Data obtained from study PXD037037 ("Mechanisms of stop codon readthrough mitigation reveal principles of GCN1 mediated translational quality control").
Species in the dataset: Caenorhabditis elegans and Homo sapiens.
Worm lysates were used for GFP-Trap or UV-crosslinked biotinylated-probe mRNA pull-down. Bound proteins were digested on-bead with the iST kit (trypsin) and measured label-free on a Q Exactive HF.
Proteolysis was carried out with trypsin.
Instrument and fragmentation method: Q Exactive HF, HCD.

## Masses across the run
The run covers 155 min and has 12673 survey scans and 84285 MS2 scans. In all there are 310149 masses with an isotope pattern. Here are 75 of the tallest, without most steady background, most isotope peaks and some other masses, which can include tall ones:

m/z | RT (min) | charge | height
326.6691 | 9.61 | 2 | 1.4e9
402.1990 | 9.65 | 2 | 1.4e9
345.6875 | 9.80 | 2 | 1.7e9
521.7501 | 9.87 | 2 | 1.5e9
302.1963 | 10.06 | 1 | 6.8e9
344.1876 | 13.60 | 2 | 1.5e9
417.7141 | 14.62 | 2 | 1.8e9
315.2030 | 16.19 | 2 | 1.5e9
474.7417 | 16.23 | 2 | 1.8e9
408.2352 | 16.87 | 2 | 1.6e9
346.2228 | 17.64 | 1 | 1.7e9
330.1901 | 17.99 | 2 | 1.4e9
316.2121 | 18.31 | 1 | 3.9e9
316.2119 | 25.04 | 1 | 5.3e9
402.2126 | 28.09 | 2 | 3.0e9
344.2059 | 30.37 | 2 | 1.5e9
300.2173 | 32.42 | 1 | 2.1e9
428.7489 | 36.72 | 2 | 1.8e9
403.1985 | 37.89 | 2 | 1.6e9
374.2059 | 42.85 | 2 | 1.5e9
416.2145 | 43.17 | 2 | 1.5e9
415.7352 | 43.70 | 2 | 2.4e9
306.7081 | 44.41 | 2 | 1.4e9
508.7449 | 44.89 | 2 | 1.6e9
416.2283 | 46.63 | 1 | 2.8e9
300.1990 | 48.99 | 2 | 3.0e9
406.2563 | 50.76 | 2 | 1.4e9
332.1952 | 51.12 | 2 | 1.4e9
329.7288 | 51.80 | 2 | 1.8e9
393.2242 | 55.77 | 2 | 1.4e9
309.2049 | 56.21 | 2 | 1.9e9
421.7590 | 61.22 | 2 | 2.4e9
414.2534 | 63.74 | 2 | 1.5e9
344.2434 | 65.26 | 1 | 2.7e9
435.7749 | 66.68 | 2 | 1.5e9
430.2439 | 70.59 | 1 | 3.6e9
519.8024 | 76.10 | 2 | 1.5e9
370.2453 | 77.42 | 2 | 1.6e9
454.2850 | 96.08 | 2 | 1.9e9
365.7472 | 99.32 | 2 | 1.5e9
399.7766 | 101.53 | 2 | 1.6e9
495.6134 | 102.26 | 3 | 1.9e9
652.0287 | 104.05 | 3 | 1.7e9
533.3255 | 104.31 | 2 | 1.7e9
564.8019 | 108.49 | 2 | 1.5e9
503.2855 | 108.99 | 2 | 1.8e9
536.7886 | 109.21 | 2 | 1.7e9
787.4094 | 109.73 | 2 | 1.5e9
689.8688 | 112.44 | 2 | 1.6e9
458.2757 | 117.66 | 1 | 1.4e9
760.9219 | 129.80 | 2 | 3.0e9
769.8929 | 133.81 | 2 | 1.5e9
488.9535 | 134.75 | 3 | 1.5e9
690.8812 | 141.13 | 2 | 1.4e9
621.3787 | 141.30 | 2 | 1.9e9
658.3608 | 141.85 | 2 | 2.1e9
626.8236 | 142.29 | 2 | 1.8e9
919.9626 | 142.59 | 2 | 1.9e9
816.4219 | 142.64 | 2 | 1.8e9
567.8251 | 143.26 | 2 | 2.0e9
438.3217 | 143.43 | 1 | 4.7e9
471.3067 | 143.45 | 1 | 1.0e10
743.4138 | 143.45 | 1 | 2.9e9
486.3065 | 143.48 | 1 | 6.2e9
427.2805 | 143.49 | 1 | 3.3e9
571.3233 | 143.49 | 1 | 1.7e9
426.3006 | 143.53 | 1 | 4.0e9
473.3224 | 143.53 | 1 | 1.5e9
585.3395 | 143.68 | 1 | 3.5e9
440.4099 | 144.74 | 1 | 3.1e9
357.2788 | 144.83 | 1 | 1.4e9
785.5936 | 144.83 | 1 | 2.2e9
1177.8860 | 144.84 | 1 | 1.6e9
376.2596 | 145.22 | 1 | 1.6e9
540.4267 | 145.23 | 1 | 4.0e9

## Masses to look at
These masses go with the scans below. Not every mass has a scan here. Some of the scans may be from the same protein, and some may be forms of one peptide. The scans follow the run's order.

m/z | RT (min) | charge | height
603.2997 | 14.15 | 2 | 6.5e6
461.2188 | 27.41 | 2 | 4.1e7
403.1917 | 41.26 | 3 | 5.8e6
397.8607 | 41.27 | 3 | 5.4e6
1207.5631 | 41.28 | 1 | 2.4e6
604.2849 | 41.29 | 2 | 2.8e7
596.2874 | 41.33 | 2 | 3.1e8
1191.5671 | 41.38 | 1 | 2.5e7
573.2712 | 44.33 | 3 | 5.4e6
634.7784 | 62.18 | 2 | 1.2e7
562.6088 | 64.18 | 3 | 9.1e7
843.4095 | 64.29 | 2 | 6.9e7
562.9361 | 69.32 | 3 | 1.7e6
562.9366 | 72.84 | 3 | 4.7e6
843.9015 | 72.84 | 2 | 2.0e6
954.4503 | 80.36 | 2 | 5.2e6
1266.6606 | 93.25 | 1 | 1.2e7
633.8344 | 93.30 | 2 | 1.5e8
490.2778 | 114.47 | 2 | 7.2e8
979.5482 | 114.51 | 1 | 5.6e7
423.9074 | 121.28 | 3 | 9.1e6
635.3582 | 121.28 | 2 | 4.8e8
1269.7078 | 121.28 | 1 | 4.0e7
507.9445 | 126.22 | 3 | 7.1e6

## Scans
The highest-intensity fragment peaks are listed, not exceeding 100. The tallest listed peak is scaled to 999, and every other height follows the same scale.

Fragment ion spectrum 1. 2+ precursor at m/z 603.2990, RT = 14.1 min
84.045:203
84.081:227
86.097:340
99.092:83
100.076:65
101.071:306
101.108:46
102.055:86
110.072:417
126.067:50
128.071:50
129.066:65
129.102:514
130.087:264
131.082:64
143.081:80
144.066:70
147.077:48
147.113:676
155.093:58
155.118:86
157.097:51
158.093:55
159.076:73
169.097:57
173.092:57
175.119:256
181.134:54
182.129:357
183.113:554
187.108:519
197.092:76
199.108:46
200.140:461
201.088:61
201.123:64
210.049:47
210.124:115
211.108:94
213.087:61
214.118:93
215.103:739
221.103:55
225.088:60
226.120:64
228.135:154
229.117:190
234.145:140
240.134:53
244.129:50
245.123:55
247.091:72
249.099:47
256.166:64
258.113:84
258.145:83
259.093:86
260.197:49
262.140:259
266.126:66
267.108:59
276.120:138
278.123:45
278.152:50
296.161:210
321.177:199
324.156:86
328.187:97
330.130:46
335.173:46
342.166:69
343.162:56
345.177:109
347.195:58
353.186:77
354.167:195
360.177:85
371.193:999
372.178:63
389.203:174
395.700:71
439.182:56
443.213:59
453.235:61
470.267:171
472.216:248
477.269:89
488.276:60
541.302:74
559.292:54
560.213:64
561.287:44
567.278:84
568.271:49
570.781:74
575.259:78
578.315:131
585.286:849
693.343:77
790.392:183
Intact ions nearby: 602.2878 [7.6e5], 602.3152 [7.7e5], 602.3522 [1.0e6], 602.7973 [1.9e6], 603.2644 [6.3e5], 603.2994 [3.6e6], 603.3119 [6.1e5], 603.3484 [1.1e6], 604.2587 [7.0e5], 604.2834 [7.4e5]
Proposed peptide: not identified

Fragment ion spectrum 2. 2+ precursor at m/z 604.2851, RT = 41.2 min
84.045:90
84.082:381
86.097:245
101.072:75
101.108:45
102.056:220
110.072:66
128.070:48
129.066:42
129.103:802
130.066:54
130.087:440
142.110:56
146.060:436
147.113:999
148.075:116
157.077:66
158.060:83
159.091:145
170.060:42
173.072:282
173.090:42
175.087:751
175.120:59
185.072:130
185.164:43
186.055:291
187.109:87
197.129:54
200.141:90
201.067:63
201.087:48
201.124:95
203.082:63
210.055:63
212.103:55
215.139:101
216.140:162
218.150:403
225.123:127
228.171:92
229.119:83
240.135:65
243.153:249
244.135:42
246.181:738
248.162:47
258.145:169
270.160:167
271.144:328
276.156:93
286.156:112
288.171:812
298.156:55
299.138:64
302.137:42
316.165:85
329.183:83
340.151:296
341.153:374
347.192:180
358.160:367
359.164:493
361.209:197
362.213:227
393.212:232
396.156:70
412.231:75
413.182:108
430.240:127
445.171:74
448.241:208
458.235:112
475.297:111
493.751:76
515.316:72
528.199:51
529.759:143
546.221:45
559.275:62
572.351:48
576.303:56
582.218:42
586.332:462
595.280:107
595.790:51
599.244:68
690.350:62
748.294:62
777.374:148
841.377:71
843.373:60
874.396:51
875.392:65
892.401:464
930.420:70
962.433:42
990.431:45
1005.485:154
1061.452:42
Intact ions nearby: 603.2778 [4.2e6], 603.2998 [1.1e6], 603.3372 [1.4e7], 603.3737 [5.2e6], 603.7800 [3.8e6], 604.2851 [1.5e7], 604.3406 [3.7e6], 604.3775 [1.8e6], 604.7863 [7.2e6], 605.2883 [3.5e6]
Proposed peptide: W(ox)LDSNQTAEK
Reliability: very likely, 90%
Source protein: Heat shock protein hsp-1 (hsp-1, P09446)
Marked peaks: y1 147.11, a2 288.17, y1-H2O 129.10, a1 175.09, y8 892.40, y1-NH3 130.09, imm K-NH3 84.08, imm L/I 86.10, imm E 102.06, y4 448.24, y3 347.19, y2-H2O 258.15, y9 1005.49, y7 777.37, imm W 159.09, b3-H2O 413.18, parent-H2O²⁺ 595.28, y2 276.16, imm E-H2O 84.05, b2 316.17, y3-H2O 329.18, imm Q 101.07, DSNQ internal 445.17, y5-NH3 559.28, y6 690.35, b7-H2O 843.37, y5 576.30, b2-H2O 298.16, y8-H2O 874.40, imm K 101.11, b9 1061.45, TAE internal 302.14

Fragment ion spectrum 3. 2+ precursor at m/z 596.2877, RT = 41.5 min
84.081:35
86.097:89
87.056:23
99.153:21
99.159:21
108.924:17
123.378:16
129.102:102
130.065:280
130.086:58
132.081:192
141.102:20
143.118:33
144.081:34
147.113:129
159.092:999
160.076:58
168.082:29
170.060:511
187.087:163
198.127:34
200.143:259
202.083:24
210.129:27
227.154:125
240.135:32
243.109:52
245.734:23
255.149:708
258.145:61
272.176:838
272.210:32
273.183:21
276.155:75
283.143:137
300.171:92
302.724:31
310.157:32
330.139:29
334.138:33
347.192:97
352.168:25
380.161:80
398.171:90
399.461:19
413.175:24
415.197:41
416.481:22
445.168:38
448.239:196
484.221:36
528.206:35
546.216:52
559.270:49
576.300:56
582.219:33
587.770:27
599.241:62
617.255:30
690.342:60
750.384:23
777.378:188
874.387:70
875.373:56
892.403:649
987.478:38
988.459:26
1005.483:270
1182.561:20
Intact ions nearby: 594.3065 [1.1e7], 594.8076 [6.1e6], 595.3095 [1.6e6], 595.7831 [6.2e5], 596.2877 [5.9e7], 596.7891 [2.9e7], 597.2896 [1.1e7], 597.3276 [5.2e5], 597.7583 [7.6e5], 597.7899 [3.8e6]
Compared with scan 2, this peptide measures about 15.99 Da lighter. Recurring here: that scan's y2, y3, y4, y5, y6, y7, y8 and y9. Shifted by that mass: scan 2's b2 to 300.17.
Proposed peptide: WLDSNQTAEK
Reliability: near certain, 99%
Source protein: Heat shock protein hsp-1 (hsp-1, P09446)
Marked peaks: imm W 159.09, a2 272.18, y8 892.40, y9 1005.48, y4 448.24, y7 777.38, y1 147.11, y1-H2O 129.10, y3 347.19, b2 300.17, imm L/I 86.10, y2 276.16, y8-H2O 874.39, b5-NH3 599.24, y2-H2O 258.15, y6 690.34, y1-NH3 130.09, y8-NH3 875.37, y5 576.30, NQ internal 243.11, y5-NH3 559.27, b3 415.20, DSNQ internal 445.17, y9-H2O 987.48, b4-H2O 484.22, imm K-NH3 84.08, SNQ internal 330.14, parent-NH3²⁺ 587.77, y9-NH3 988.46, SN internal 202.08, imm N 87.06

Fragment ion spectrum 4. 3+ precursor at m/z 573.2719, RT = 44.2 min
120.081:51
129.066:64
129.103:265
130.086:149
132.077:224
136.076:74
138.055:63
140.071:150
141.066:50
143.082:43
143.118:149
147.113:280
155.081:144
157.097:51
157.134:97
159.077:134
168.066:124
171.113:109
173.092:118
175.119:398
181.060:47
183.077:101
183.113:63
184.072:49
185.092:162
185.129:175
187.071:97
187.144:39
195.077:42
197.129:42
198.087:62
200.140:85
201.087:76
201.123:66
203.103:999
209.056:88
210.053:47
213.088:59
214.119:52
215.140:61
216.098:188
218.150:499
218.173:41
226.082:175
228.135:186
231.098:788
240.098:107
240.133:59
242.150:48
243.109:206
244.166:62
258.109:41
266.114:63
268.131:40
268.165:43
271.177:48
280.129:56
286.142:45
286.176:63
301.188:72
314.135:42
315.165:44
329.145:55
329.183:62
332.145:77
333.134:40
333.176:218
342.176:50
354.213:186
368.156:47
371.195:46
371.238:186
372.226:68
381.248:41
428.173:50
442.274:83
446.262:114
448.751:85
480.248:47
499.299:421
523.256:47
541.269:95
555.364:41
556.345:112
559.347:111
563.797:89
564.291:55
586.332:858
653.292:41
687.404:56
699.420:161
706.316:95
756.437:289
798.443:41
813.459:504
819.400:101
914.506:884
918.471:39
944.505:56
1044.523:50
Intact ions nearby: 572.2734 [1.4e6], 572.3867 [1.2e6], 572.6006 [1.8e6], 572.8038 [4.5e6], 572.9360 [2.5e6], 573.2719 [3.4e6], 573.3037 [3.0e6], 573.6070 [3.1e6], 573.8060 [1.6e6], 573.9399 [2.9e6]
Proposed peptide: NQVAM(ox)NP(ox)HNTVFDAK
Reliability: long shot, 20%
Other possibilities: NQVAM(ox)NPH(ox)NTVFDAK [long shot, 15%]
Source protein: Heat shock protein hsp-1 (hsp-1, P09446), if the peptide is right
Marked peaks for the leading candidate: y2 218.15, y1 147.11, y1-H2O 129.10, y3 333.18, b2 243.11, b2-NH3 226.08, y1-NH3 130.09, y2-H2O 200.14, y2-NH3 201.12, imm F 120.08, b3 342.18, y9 1044.52, y4 480.25, y3-H2O 315.17, y11²⁺ 653.29

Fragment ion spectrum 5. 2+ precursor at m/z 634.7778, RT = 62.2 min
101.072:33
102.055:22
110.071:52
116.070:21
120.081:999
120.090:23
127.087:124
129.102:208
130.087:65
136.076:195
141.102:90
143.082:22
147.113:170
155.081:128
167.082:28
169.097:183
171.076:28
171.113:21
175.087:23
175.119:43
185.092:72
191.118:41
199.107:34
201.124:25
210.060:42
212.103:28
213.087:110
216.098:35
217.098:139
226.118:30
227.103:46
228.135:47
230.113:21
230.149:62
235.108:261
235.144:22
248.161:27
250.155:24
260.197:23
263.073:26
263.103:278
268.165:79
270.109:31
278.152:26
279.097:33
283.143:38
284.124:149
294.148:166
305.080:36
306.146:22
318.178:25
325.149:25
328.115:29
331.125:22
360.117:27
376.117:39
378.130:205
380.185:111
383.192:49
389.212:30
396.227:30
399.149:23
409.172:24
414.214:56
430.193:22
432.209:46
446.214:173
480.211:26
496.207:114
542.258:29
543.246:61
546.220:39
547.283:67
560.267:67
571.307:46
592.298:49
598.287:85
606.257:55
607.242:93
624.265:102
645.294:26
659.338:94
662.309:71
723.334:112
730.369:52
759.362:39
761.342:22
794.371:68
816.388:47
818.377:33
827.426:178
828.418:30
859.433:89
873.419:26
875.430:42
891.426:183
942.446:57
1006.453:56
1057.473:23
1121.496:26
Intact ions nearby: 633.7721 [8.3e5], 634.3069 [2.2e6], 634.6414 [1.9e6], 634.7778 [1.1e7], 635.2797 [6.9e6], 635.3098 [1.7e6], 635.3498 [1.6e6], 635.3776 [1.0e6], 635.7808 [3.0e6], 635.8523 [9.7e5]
Proposed peptide: FDDPAVQSDM(ox)K
Reliability: near certain, 99%
Source protein: Heat shock protein hsp-1 (hsp-1, P09446)
Marked peaks: imm F 120.08, b2 263.10, a2 235.11, y1-H2O 129.10, b3 378.13, PA internal 169.10, y8 891.43, y8-CH4SO 827.43, y8²⁺ 446.21, y1 147.11, y2 294.15, DPA internal 284.12, y4 496.21, y6 723.33, DP internal 213.09, y5 624.27, y6-CH4SO 659.34, y5-NH3 607.24, PA-CO internal 141.10, PAVQSD internal 598.29, PAV internal 268.17, DP-CO internal 185.09, y7 794.37, y5-CH4SO 560.27, y1-NH3 130.09, y2-CH4SO 230.15, y9-CH4SO 942.45, y8-CH4SO²⁺ 414.21, y9 1006.45, y5-H2O 606.26, y7-CH4SO 730.37, DPAV internal 383.19, VQ internal 228.14, y4-CH4SO 432.21, b5 546.22, QS internal 216.10, imm Q 101.07, PAVQ internal 396.23, DDP internal 328.12, b3-H2O 360.12, y8-H2O 873.42, b6 645.29, y3 409.17, y10-CH4SO 1057.47, DDPA internal 399.15, VQSD internal 430.19, QSD internal 331.13, AV internal 171.11

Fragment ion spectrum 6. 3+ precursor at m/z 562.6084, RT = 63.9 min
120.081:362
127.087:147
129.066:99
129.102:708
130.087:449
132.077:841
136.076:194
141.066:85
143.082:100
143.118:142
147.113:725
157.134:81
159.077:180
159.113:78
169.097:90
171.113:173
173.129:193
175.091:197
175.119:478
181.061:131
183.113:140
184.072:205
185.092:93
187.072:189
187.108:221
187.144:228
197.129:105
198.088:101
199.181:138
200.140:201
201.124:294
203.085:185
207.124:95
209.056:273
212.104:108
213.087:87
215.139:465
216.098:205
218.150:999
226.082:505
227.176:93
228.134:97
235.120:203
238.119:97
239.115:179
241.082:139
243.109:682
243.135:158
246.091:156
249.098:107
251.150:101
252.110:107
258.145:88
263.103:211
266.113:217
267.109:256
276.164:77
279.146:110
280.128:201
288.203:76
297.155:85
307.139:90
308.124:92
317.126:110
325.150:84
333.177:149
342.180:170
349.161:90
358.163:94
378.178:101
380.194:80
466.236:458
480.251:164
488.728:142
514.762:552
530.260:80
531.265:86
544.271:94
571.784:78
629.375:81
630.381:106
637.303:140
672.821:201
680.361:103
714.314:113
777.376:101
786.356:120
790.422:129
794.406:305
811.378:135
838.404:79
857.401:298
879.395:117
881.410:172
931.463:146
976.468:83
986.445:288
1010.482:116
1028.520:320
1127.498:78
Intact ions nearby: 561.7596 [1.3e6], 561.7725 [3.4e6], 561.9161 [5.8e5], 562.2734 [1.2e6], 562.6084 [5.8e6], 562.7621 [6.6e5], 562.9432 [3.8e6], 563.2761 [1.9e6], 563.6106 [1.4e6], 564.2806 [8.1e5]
Proposed peptide: NQVAMNPHNTVFDAK
Reliability: near certain, 99%
Source protein: Heat shock protein hsp-1 (hsp-1, P09446)
Marked peaks: y2 218.15, y1 147.11, y1-H2O 129.10, b2 243.11, y9²⁺ 514.76, b2-NH3 226.08, y8²⁺ 466.24, y1-NH3 130.09, imm F 120.08, y9 1028.52, y7 794.41, y2-NH3 201.12, y12²⁺ 672.82, y2-H2O 200.14, b3 342.18, y4 480.25, y3 333.18, y8 931.46, y11²⁺ 637.30, AMN internal 317.13, y6 680.36, y7-NH3 777.38, NPH internal 349.16, b3-NH3 325.15, y10²⁺ 571.78

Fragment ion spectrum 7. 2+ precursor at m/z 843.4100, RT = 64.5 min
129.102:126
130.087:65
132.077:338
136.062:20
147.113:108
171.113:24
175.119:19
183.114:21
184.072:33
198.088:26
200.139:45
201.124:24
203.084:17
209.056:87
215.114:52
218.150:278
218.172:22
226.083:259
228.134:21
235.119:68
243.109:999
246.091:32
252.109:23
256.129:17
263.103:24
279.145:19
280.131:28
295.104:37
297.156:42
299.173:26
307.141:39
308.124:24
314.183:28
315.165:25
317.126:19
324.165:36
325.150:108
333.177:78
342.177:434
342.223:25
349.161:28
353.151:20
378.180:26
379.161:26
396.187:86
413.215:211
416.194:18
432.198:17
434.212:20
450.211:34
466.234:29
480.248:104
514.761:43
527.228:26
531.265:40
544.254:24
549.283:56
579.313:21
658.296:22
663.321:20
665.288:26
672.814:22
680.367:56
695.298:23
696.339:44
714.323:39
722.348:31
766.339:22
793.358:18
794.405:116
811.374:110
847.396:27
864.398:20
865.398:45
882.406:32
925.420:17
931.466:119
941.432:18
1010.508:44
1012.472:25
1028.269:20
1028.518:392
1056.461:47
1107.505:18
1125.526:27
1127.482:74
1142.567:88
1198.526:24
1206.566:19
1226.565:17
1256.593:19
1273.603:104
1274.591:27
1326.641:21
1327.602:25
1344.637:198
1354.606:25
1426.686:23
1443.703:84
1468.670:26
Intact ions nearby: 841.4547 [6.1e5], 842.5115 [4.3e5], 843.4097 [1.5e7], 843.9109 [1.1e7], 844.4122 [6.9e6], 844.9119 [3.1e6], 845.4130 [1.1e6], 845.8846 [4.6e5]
Same neutral mass as scan 6, at another charge. Recurring here: that scan's y4, y6, y7, y8, y8²⁺, y9, y9²⁺ and y12²⁺.
Proposed peptide: NQVAMNPHNTVFDAK
Reliability: near certain, 99%
Source protein: Heat shock protein hsp-1 (hsp-1, P09446)
Marked peaks: b2 243.11, b3 342.18, y9 1028.52, y2 218.15, b2-NH3 226.08, b4 413.22, y12 1344.64, y1-H2O 129.10, y8 931.47, y7 794.41, y1 147.11, b3-NH3 325.15, y4 480.25, y11 1273.60, y10 1142.57, b4-NH3 396.19, y13 1443.70, y3 333.18, PH internal 235.12, y1-NH3 130.09, y6 680.37, a2 215.11, y2-H2O 200.14, y9-H2O 1010.51, y9²⁺ 514.76, b3-H2O 324.17, PHNT internal 450.21, MN internal 246.09, y13²⁺ 722.35, y8²⁺ 466.23, NPH internal 349.16, a3 314.18, y10-NH3 1125.53, b5-NH3 527.23, QVA internal 299.17, b13 1468.67, y12-NH3 1327.60, y3-H2O 315.17, FD internal 263.10, VA internal 171.11, y2-NH3 201.12, b5 544.25, y13-NH3 1426.69, HN internal 252.11, y12²⁺ 672.81, b6 658.30, QV internal 228.13, y12-H2O 1326.64, y5 579.31, b11 1206.57, AMN internal 317.13, VAMN internal 416.19, b10 1107.51, AM internal 203.08

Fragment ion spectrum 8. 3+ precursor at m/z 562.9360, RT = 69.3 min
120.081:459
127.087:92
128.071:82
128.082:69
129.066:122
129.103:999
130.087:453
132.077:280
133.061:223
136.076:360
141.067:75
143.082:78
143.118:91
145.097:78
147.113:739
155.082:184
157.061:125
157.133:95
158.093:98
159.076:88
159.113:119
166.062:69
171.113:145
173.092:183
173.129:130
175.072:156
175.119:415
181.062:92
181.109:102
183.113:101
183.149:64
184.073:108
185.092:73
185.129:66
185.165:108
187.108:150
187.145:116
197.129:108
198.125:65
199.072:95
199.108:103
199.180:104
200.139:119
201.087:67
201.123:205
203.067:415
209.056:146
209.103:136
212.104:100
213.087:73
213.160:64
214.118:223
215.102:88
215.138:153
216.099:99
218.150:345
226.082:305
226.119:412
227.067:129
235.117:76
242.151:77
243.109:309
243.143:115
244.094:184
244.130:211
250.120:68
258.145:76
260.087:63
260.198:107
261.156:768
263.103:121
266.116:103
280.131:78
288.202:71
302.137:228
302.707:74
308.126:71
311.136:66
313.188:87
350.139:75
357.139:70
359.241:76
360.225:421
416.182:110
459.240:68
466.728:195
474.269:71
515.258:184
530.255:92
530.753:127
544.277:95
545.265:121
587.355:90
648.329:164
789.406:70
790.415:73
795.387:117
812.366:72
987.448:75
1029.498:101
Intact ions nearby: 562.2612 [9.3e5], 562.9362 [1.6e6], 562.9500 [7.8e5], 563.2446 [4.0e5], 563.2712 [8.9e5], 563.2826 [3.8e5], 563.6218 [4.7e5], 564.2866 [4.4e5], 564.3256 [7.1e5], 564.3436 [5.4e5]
Against scan 7, this peptide measures about 0.98 Da heavier. Recurring here: that scan's b2, y1 and y2. Shifted by that mass, divided by the ion's charge: that scan's y7 to 795.39, y8²⁺ to 466.73, y9 to 1029.50, y9²⁺ to 515.26.
Proposed peptide: NQVAMNPHN(deam)TVFDAK
Reliability: likely, 75%
Source protein: Heat shock protein hsp-1 (hsp-1, P09446), if the peptide is right
Marked peaks: y1-H2O 129.10, y1 147.11, imm F 120.08, y1-NH3 130.09, y2 218.15, b2 243.11, b2-NH3 226.08, y2-NH3 201.12, y8²⁺ 466.73, y9²⁺ 515.26, y2-H2O 200.14, y7 795.39, y9 1029.50

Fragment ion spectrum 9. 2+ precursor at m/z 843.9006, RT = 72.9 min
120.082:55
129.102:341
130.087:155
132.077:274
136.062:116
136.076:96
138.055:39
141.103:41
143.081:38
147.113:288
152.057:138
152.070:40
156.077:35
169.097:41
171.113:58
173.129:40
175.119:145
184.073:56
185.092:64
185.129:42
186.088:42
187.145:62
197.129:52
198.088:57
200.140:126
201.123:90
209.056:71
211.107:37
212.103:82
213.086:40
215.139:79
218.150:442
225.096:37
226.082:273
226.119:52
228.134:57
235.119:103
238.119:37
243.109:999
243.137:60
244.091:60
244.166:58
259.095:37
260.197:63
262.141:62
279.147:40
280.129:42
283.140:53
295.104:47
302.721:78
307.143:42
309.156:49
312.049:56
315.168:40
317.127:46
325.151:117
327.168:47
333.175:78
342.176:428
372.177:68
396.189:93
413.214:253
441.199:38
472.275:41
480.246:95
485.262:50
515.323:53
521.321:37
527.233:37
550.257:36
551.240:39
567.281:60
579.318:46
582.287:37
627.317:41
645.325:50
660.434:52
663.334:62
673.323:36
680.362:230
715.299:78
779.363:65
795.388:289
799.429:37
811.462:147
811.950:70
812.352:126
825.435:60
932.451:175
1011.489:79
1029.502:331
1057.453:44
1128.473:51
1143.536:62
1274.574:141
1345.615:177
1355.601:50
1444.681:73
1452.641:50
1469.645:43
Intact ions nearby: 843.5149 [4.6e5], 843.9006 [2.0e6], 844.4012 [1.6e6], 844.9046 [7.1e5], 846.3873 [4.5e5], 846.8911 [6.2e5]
Compared with scan 7, this peptide measures about 0.98 Da heavier. Shared peaks include scan 7's b3, b4, y1, y2, y3, y4, y5 and y6. Moved by the same mass: that scan's b13 to 1469.65, y7 to 795.39, y8 to 932.45, y9 to 1029.50, y10 to 1143.54.
Proposed peptide: NQVAMNPHN(deam)TVFDAK
Reliability: near certain, 99%
Source protein: Heat shock protein hsp-1 (hsp-1, P09446)
Marked peaks: b2 243.11, y2 218.15, b3 342.18, y1-H2O 129.10, y9 1029.50, y7 795.39, y1 147.11, b2-NH3 226.08, b4 413.21, y6 680.36, y12 1345.62, y8 932.45, y1-NH3 130.09, y11 1274.57, y2-H2O 200.14, b3-NH3 325.15, PH internal 235.12, y4 480.25, b4-NH3 396.19, y2-NH3 201.12, NP internal 212.10, y9-H2O 1011.49, y3 333.18, y13 1444.68, y6-NH3 663.33, y10 1143.54, VA internal 171.11, QV internal 228.13, imm F 120.08, b13-NH3 1452.64, y5 579.32, AMN internal 317.13, b13 1469.65, y3-H2O 315.17, b5-NH3 527.23, b2-H2O 225.10, y12²⁺ 673.32

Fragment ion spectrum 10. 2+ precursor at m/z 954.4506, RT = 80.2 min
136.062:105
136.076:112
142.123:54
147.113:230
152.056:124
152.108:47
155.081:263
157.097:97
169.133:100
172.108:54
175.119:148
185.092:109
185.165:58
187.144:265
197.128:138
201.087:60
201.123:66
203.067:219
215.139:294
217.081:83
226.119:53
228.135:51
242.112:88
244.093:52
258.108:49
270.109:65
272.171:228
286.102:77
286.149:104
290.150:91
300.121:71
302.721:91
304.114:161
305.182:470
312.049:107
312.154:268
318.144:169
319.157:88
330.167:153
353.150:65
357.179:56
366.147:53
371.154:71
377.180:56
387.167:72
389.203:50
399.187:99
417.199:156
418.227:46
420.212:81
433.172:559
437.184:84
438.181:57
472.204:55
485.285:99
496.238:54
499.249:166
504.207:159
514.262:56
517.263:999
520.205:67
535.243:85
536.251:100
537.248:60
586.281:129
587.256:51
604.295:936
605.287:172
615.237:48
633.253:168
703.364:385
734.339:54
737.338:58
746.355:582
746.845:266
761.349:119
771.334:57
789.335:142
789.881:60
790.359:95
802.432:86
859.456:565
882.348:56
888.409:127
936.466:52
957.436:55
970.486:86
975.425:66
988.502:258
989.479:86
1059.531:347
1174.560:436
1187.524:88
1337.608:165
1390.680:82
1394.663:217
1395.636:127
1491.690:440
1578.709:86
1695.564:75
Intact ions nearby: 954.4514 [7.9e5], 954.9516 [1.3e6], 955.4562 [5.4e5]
Proposed peptide: LTDSPGYDAEGVVSPDGTK
Reliability: near certain, 99%
Source protein: Protein TolB (tag-10, G5EG67)
Marked peaks: y5 517.26, y6 604.30, y15²⁺ 746.36, y9 859.46, PGYD internal 433.17, y3 305.18, y15 1491.69, y12 1174.56, y7 703.36, y11 1059.53, b2 215.14, b3-H2O 312.15, a2 187.14, PG internal 155.08, y10 988.50, y1 147.11, DS internal 203.07, y14 1394.66, PGY internal 318.14, PGYDAE internal 633.25, y5-H2O 499.25, y13 1337.61, TDS internal 304.11, PGYDA internal 504.21, b4 417.20, b3 330.17, b2-H2O 197.13, y6-H2O 586.28, imm Y 136.08, SP internal 185.09, b4-H2O 399.19, GV internal 157.10, b12-H2O 1187.52, SPG internal 242.11, y8 802.43, y10-H2O 970.49, TD internal 217.08, y4 420.21, TDS-H2O internal 286.10, PDGT internal 371.15, DSP internal 300.12, PDG internal 270.11, AE internal 201.09, y16²⁺ 789.88, y15-H2O²⁺ 737.34, AEGV internal 357.18, b7 734.34, b5-H2O 496.24, a4 389.20, AEG internal 258.11

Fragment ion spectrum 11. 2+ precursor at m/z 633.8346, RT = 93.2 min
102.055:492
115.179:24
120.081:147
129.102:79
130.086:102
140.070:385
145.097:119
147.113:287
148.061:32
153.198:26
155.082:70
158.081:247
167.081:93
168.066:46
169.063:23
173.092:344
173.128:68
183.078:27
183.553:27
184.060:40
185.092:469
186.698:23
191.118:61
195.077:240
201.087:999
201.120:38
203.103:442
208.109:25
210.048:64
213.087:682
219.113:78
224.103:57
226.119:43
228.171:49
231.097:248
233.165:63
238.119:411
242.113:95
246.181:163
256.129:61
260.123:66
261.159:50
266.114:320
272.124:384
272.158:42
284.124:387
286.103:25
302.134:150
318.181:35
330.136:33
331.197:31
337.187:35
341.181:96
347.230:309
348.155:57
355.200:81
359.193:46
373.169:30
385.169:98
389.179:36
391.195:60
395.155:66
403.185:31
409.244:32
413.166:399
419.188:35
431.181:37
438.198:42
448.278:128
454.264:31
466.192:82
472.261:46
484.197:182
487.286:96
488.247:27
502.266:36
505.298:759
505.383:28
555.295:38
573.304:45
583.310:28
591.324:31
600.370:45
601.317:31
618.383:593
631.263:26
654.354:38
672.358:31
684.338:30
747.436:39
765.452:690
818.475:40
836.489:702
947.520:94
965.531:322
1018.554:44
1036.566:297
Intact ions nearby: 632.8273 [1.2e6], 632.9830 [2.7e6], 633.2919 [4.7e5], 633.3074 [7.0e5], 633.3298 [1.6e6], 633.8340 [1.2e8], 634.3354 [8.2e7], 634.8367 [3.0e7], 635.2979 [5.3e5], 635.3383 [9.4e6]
Proposed peptide: ETAEAFLGTTVK
Reliability: near certain, 99%
Source protein: Heat shock protein hsp-1 (hsp-1, P09446)
Marked peaks: AE internal 201.09, y5 505.30, y8 836.49, y7 765.45, b2-H2O 213.09, y6 618.38, a1 102.06, a2 203.10, b4-H2O 413.17, b3-H2O 284.12, AEA internal 272.12, TA internal 173.09, y9 965.53, y3 347.23, y10 1036.57, y1 147.11, b2 231.10, y2 246.18, b3 302.13, imm F 120.08, y4 448.28, TA-CO internal 145.10, y1-NH3 130.09, y5-H2O 487.29, GTT-H2O internal 242.11, y9-H2O 947.52, y1-H2O 129.10, AF internal 219.11, TA-H2O internal 155.08, GTT internal 260.12, FL-CO internal 233.17, AF-CO internal 191.12, EAF internal 348.16, FL internal 261.16, y2-H2O 228.17, GTTV internal 359.19, y6-H2O 600.37, y10-H2O 1018.55, y8-H2O 818.48, y7-H2O 747.44, b4 431.18, FLG internal 318.18, a4 403.19, TAEA internal 373.17, AE-H2O internal 183.08

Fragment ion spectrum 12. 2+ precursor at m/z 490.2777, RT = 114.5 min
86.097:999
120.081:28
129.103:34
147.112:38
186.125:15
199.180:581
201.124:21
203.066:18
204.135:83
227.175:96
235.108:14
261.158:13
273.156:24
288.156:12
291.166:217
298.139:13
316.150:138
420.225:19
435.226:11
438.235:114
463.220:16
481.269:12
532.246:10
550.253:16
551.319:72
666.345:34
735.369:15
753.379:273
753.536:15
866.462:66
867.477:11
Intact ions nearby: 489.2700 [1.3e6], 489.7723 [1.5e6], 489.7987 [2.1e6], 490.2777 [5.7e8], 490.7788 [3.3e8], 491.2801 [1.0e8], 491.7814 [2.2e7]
Proposed peptide: LLSDLFSGK
Reliability: near certain, 99%
Source protein: Heat shock protein hsp-1 (hsp-1, P09446)
Marked peaks: imm L/I 86.10, a2 199.18, y7 753.38, y3 291.17, LSD internal 316.15, y4 438.24, b2 227.18, y2 204.14, y5 551.32, y8 866.46, y1 147.11, y1-H2O 129.10, y6 666.35, imm F 120.08, y3-H2O 273.16, LS internal 201.12, y4-H2O 420.23, SD internal 203.07, SDLF internal 463.22, y2-H2O 186.13, y7-H2O 735.37, FS internal 235.11, LF internal 261.16, LSD-H2O internal 298.14, parent-H2O²⁺ 481.27

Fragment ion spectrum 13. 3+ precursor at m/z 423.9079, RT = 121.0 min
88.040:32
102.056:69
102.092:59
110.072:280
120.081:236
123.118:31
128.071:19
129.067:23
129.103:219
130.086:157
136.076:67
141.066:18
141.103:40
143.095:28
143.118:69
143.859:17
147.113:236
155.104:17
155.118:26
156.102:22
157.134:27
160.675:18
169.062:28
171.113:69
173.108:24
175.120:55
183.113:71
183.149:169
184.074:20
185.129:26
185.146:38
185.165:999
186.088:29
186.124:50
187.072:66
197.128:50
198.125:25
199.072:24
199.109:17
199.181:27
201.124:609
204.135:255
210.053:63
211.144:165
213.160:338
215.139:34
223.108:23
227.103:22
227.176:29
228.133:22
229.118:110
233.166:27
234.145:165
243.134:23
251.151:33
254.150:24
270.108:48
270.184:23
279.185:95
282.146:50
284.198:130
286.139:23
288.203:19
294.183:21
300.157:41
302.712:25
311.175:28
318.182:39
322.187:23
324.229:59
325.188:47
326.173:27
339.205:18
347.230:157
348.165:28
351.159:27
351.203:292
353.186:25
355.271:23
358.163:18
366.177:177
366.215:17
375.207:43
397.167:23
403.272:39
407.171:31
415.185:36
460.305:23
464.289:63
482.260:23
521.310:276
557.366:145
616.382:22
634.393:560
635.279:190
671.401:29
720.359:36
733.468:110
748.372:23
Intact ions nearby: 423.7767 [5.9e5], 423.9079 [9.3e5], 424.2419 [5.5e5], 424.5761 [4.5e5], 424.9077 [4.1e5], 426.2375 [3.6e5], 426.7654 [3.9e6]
Proposed peptide: DLEGLANPIISK
Reliability: near certain, 99%
Source protein: Heat shock protein hsp-1 (hsp-1, P09446)
Marked peaks: a2 201.12, y10²⁺ 521.31, y1 147.11, y1-H2O 129.10, y2 234.15, y3 347.23, y1-NH3 130.09, y5 557.37, b2 229.12, y5²⁺ 279.19, imm E 102.06, PII internal 324.23, LEG-H2O internal 282.15, NPI internal 325.19, LEG internal 300.16, b4 415.19, a1 88.04, y6 671.40, b4-H2O 397.17, y4 460.31, y5-H2O²⁺ 270.18, b3 358.16

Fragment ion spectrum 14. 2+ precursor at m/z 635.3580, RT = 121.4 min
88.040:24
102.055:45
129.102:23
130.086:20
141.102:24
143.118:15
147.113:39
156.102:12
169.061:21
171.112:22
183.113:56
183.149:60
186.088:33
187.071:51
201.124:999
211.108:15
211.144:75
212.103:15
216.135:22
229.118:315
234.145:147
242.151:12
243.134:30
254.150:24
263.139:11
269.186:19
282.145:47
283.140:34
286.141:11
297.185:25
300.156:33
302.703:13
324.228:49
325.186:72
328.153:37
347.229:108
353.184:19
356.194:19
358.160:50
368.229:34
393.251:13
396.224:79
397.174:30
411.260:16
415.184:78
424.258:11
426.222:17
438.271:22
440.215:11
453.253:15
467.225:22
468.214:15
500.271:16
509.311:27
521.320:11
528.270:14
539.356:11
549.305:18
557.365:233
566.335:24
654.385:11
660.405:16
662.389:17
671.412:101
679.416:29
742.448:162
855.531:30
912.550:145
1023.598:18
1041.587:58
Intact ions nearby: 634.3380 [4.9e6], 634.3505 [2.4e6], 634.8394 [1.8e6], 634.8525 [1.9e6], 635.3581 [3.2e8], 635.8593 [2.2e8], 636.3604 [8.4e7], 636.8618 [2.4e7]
The same neutral mass as scan 13, at another charge and at about the same time. Shared peaks include scan 13's b2, b3, b4, y1, y2, y3, y5 and y6.
Proposed peptide: DLEGLANPIISK
Reliability: near certain, 99%
Source protein: Heat shock protein hsp-1 (hsp-1, P09446)
Marked peaks: a2 201.12, b2 229.12, y5 557.37, y7 742.45, y2 234.15, y9 912.55, y3 347.23, y6 671.41, LANP internal 396.22, b4 415.18, PI internal 211.14, NPI internal 325.19, PI-CO internal 183.15, y10 1041.59, EG internal 187.07, b3 358.16, PII internal 324.23, LEG-H2O internal 282.15, imm E 102.06, y1 147.11, ANP internal 283.14, AN internal 186.09, LEG internal 300.16, b4-H2O 397.17, LE internal 243.13, y8 855.53, a1 88.04, y1-H2O 129.10, y2-H2O 216.14, GL internal 171.11, NPII internal 438.27, EG-H2O internal 169.06, y1-NH3 130.09, GLAN internal 356.19, a5 500.27, PIIS internal 411.26, b2-H2O 211.11, GL-CO internal 143.12, NP internal 212.10, b5 528.27, GLA internal 242.15, y6-NH3 654.39, y5-H2O 539.36

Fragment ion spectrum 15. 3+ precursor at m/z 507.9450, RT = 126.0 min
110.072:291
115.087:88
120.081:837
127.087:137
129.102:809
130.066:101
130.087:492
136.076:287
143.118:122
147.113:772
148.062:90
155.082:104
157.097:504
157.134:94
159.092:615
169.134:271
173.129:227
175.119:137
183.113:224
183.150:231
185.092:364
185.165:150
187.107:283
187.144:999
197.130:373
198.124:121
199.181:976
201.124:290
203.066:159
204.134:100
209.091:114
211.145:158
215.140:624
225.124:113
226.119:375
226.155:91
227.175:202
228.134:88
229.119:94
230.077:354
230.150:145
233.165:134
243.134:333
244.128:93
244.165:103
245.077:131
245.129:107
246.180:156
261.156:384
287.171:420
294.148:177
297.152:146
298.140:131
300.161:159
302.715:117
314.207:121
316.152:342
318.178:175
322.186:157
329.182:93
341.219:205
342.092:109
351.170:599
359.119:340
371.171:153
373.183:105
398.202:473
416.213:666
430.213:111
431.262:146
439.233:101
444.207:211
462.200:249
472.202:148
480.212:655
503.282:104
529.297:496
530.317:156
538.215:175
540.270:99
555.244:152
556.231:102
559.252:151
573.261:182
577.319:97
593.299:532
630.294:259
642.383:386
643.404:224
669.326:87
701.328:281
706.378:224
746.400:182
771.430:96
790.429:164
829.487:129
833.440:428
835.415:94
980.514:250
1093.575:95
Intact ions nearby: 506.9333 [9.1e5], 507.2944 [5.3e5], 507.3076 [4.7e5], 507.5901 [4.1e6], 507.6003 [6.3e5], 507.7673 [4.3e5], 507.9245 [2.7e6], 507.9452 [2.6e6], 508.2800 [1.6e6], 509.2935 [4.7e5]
Compared with scan 12, this peptide measures about 542.27 Da heavier. Recurring here: scan 12's b2 and y1. Shifted by that mass: scan 12's y2 to 746.40 (y6 here), y4 to 980.51 (y8 here).
Proposed peptide: LLSDLFSGK(cm)ELNK
Reliability: likely, 75%
Source protein: Heat shock protein hsp-1 (hsp-1, P09446), if the peptide is right
Marked peaks: a2 199.18, imm F 120.08, y1-H2O 129.10, y1 147.11, y1-NH3 130.09, b8 833.44, y2 261.16, y8 980.51, b2 227.18, y6 746.40, b3 314.21, y4 503.28, y2-NH3 244.13

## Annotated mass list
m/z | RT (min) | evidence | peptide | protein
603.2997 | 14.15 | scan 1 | no label | -
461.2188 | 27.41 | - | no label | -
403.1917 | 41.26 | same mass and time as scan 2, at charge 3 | W(ox)LDSNQTAEK | hsp-1
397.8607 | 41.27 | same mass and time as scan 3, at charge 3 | WLDSNQTAEK | hsp-1
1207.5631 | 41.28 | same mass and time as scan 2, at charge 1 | W(ox)LDSNQTAEK | hsp-1
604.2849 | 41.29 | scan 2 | W(ox)LDSNQTAEK | hsp-1
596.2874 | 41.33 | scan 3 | WLDSNQTAEK | hsp-1
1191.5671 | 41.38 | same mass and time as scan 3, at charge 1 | WLDSNQTAEK | hsp-1
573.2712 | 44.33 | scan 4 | NQVAM(ox)NP(ox)HNTVFDAK (only a guess) | hsp-1, if the peptide is right
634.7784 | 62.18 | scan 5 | FDDPAVQSDM(ox)K | hsp-1
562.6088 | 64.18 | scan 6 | NQVAMNPHNTVFDAK | hsp-1
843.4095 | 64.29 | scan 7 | NQVAMNPHNTVFDAK | hsp-1
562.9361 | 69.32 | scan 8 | NQVAMNPHN(deam)TVFDAK (uncertain) | hsp-1, if the peptide is right
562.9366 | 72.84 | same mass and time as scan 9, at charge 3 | NQVAMNPHN(deam)TVFDAK | hsp-1
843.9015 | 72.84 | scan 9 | NQVAMNPHN(deam)TVFDAK | hsp-1
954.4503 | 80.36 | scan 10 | LTDSPGYDAEGVVSPDGTK | tag-10
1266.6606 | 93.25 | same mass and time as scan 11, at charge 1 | ETAEAFLGTTVK | hsp-1
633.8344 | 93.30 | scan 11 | ETAEAFLGTTVK | hsp-1
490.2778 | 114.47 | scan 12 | LLSDLFSGK | hsp-1
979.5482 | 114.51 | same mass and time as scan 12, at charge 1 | LLSDLFSGK | hsp-1
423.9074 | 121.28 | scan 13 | DLEGLANPIISK | hsp-1
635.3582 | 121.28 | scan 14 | DLEGLANPIISK | hsp-1
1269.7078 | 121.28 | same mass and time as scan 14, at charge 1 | DLEGLANPIISK | hsp-1
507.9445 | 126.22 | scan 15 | LLSDLFSGK(cm)ELNK (uncertain) | hsp-1, if the peptide is right

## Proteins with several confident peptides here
- Scans 2, 3, 5, 6, 7, 9, 11, 12, 13 and 14: 6 peptides of Heat shock protein hsp-1 (hsp-1, P09446). These scans cover residues 57-71, 78-88, 130-141, 350-358, 581-590 and 599-610 of its 640 residues. Scans 4, 8 and 15 may belong here too.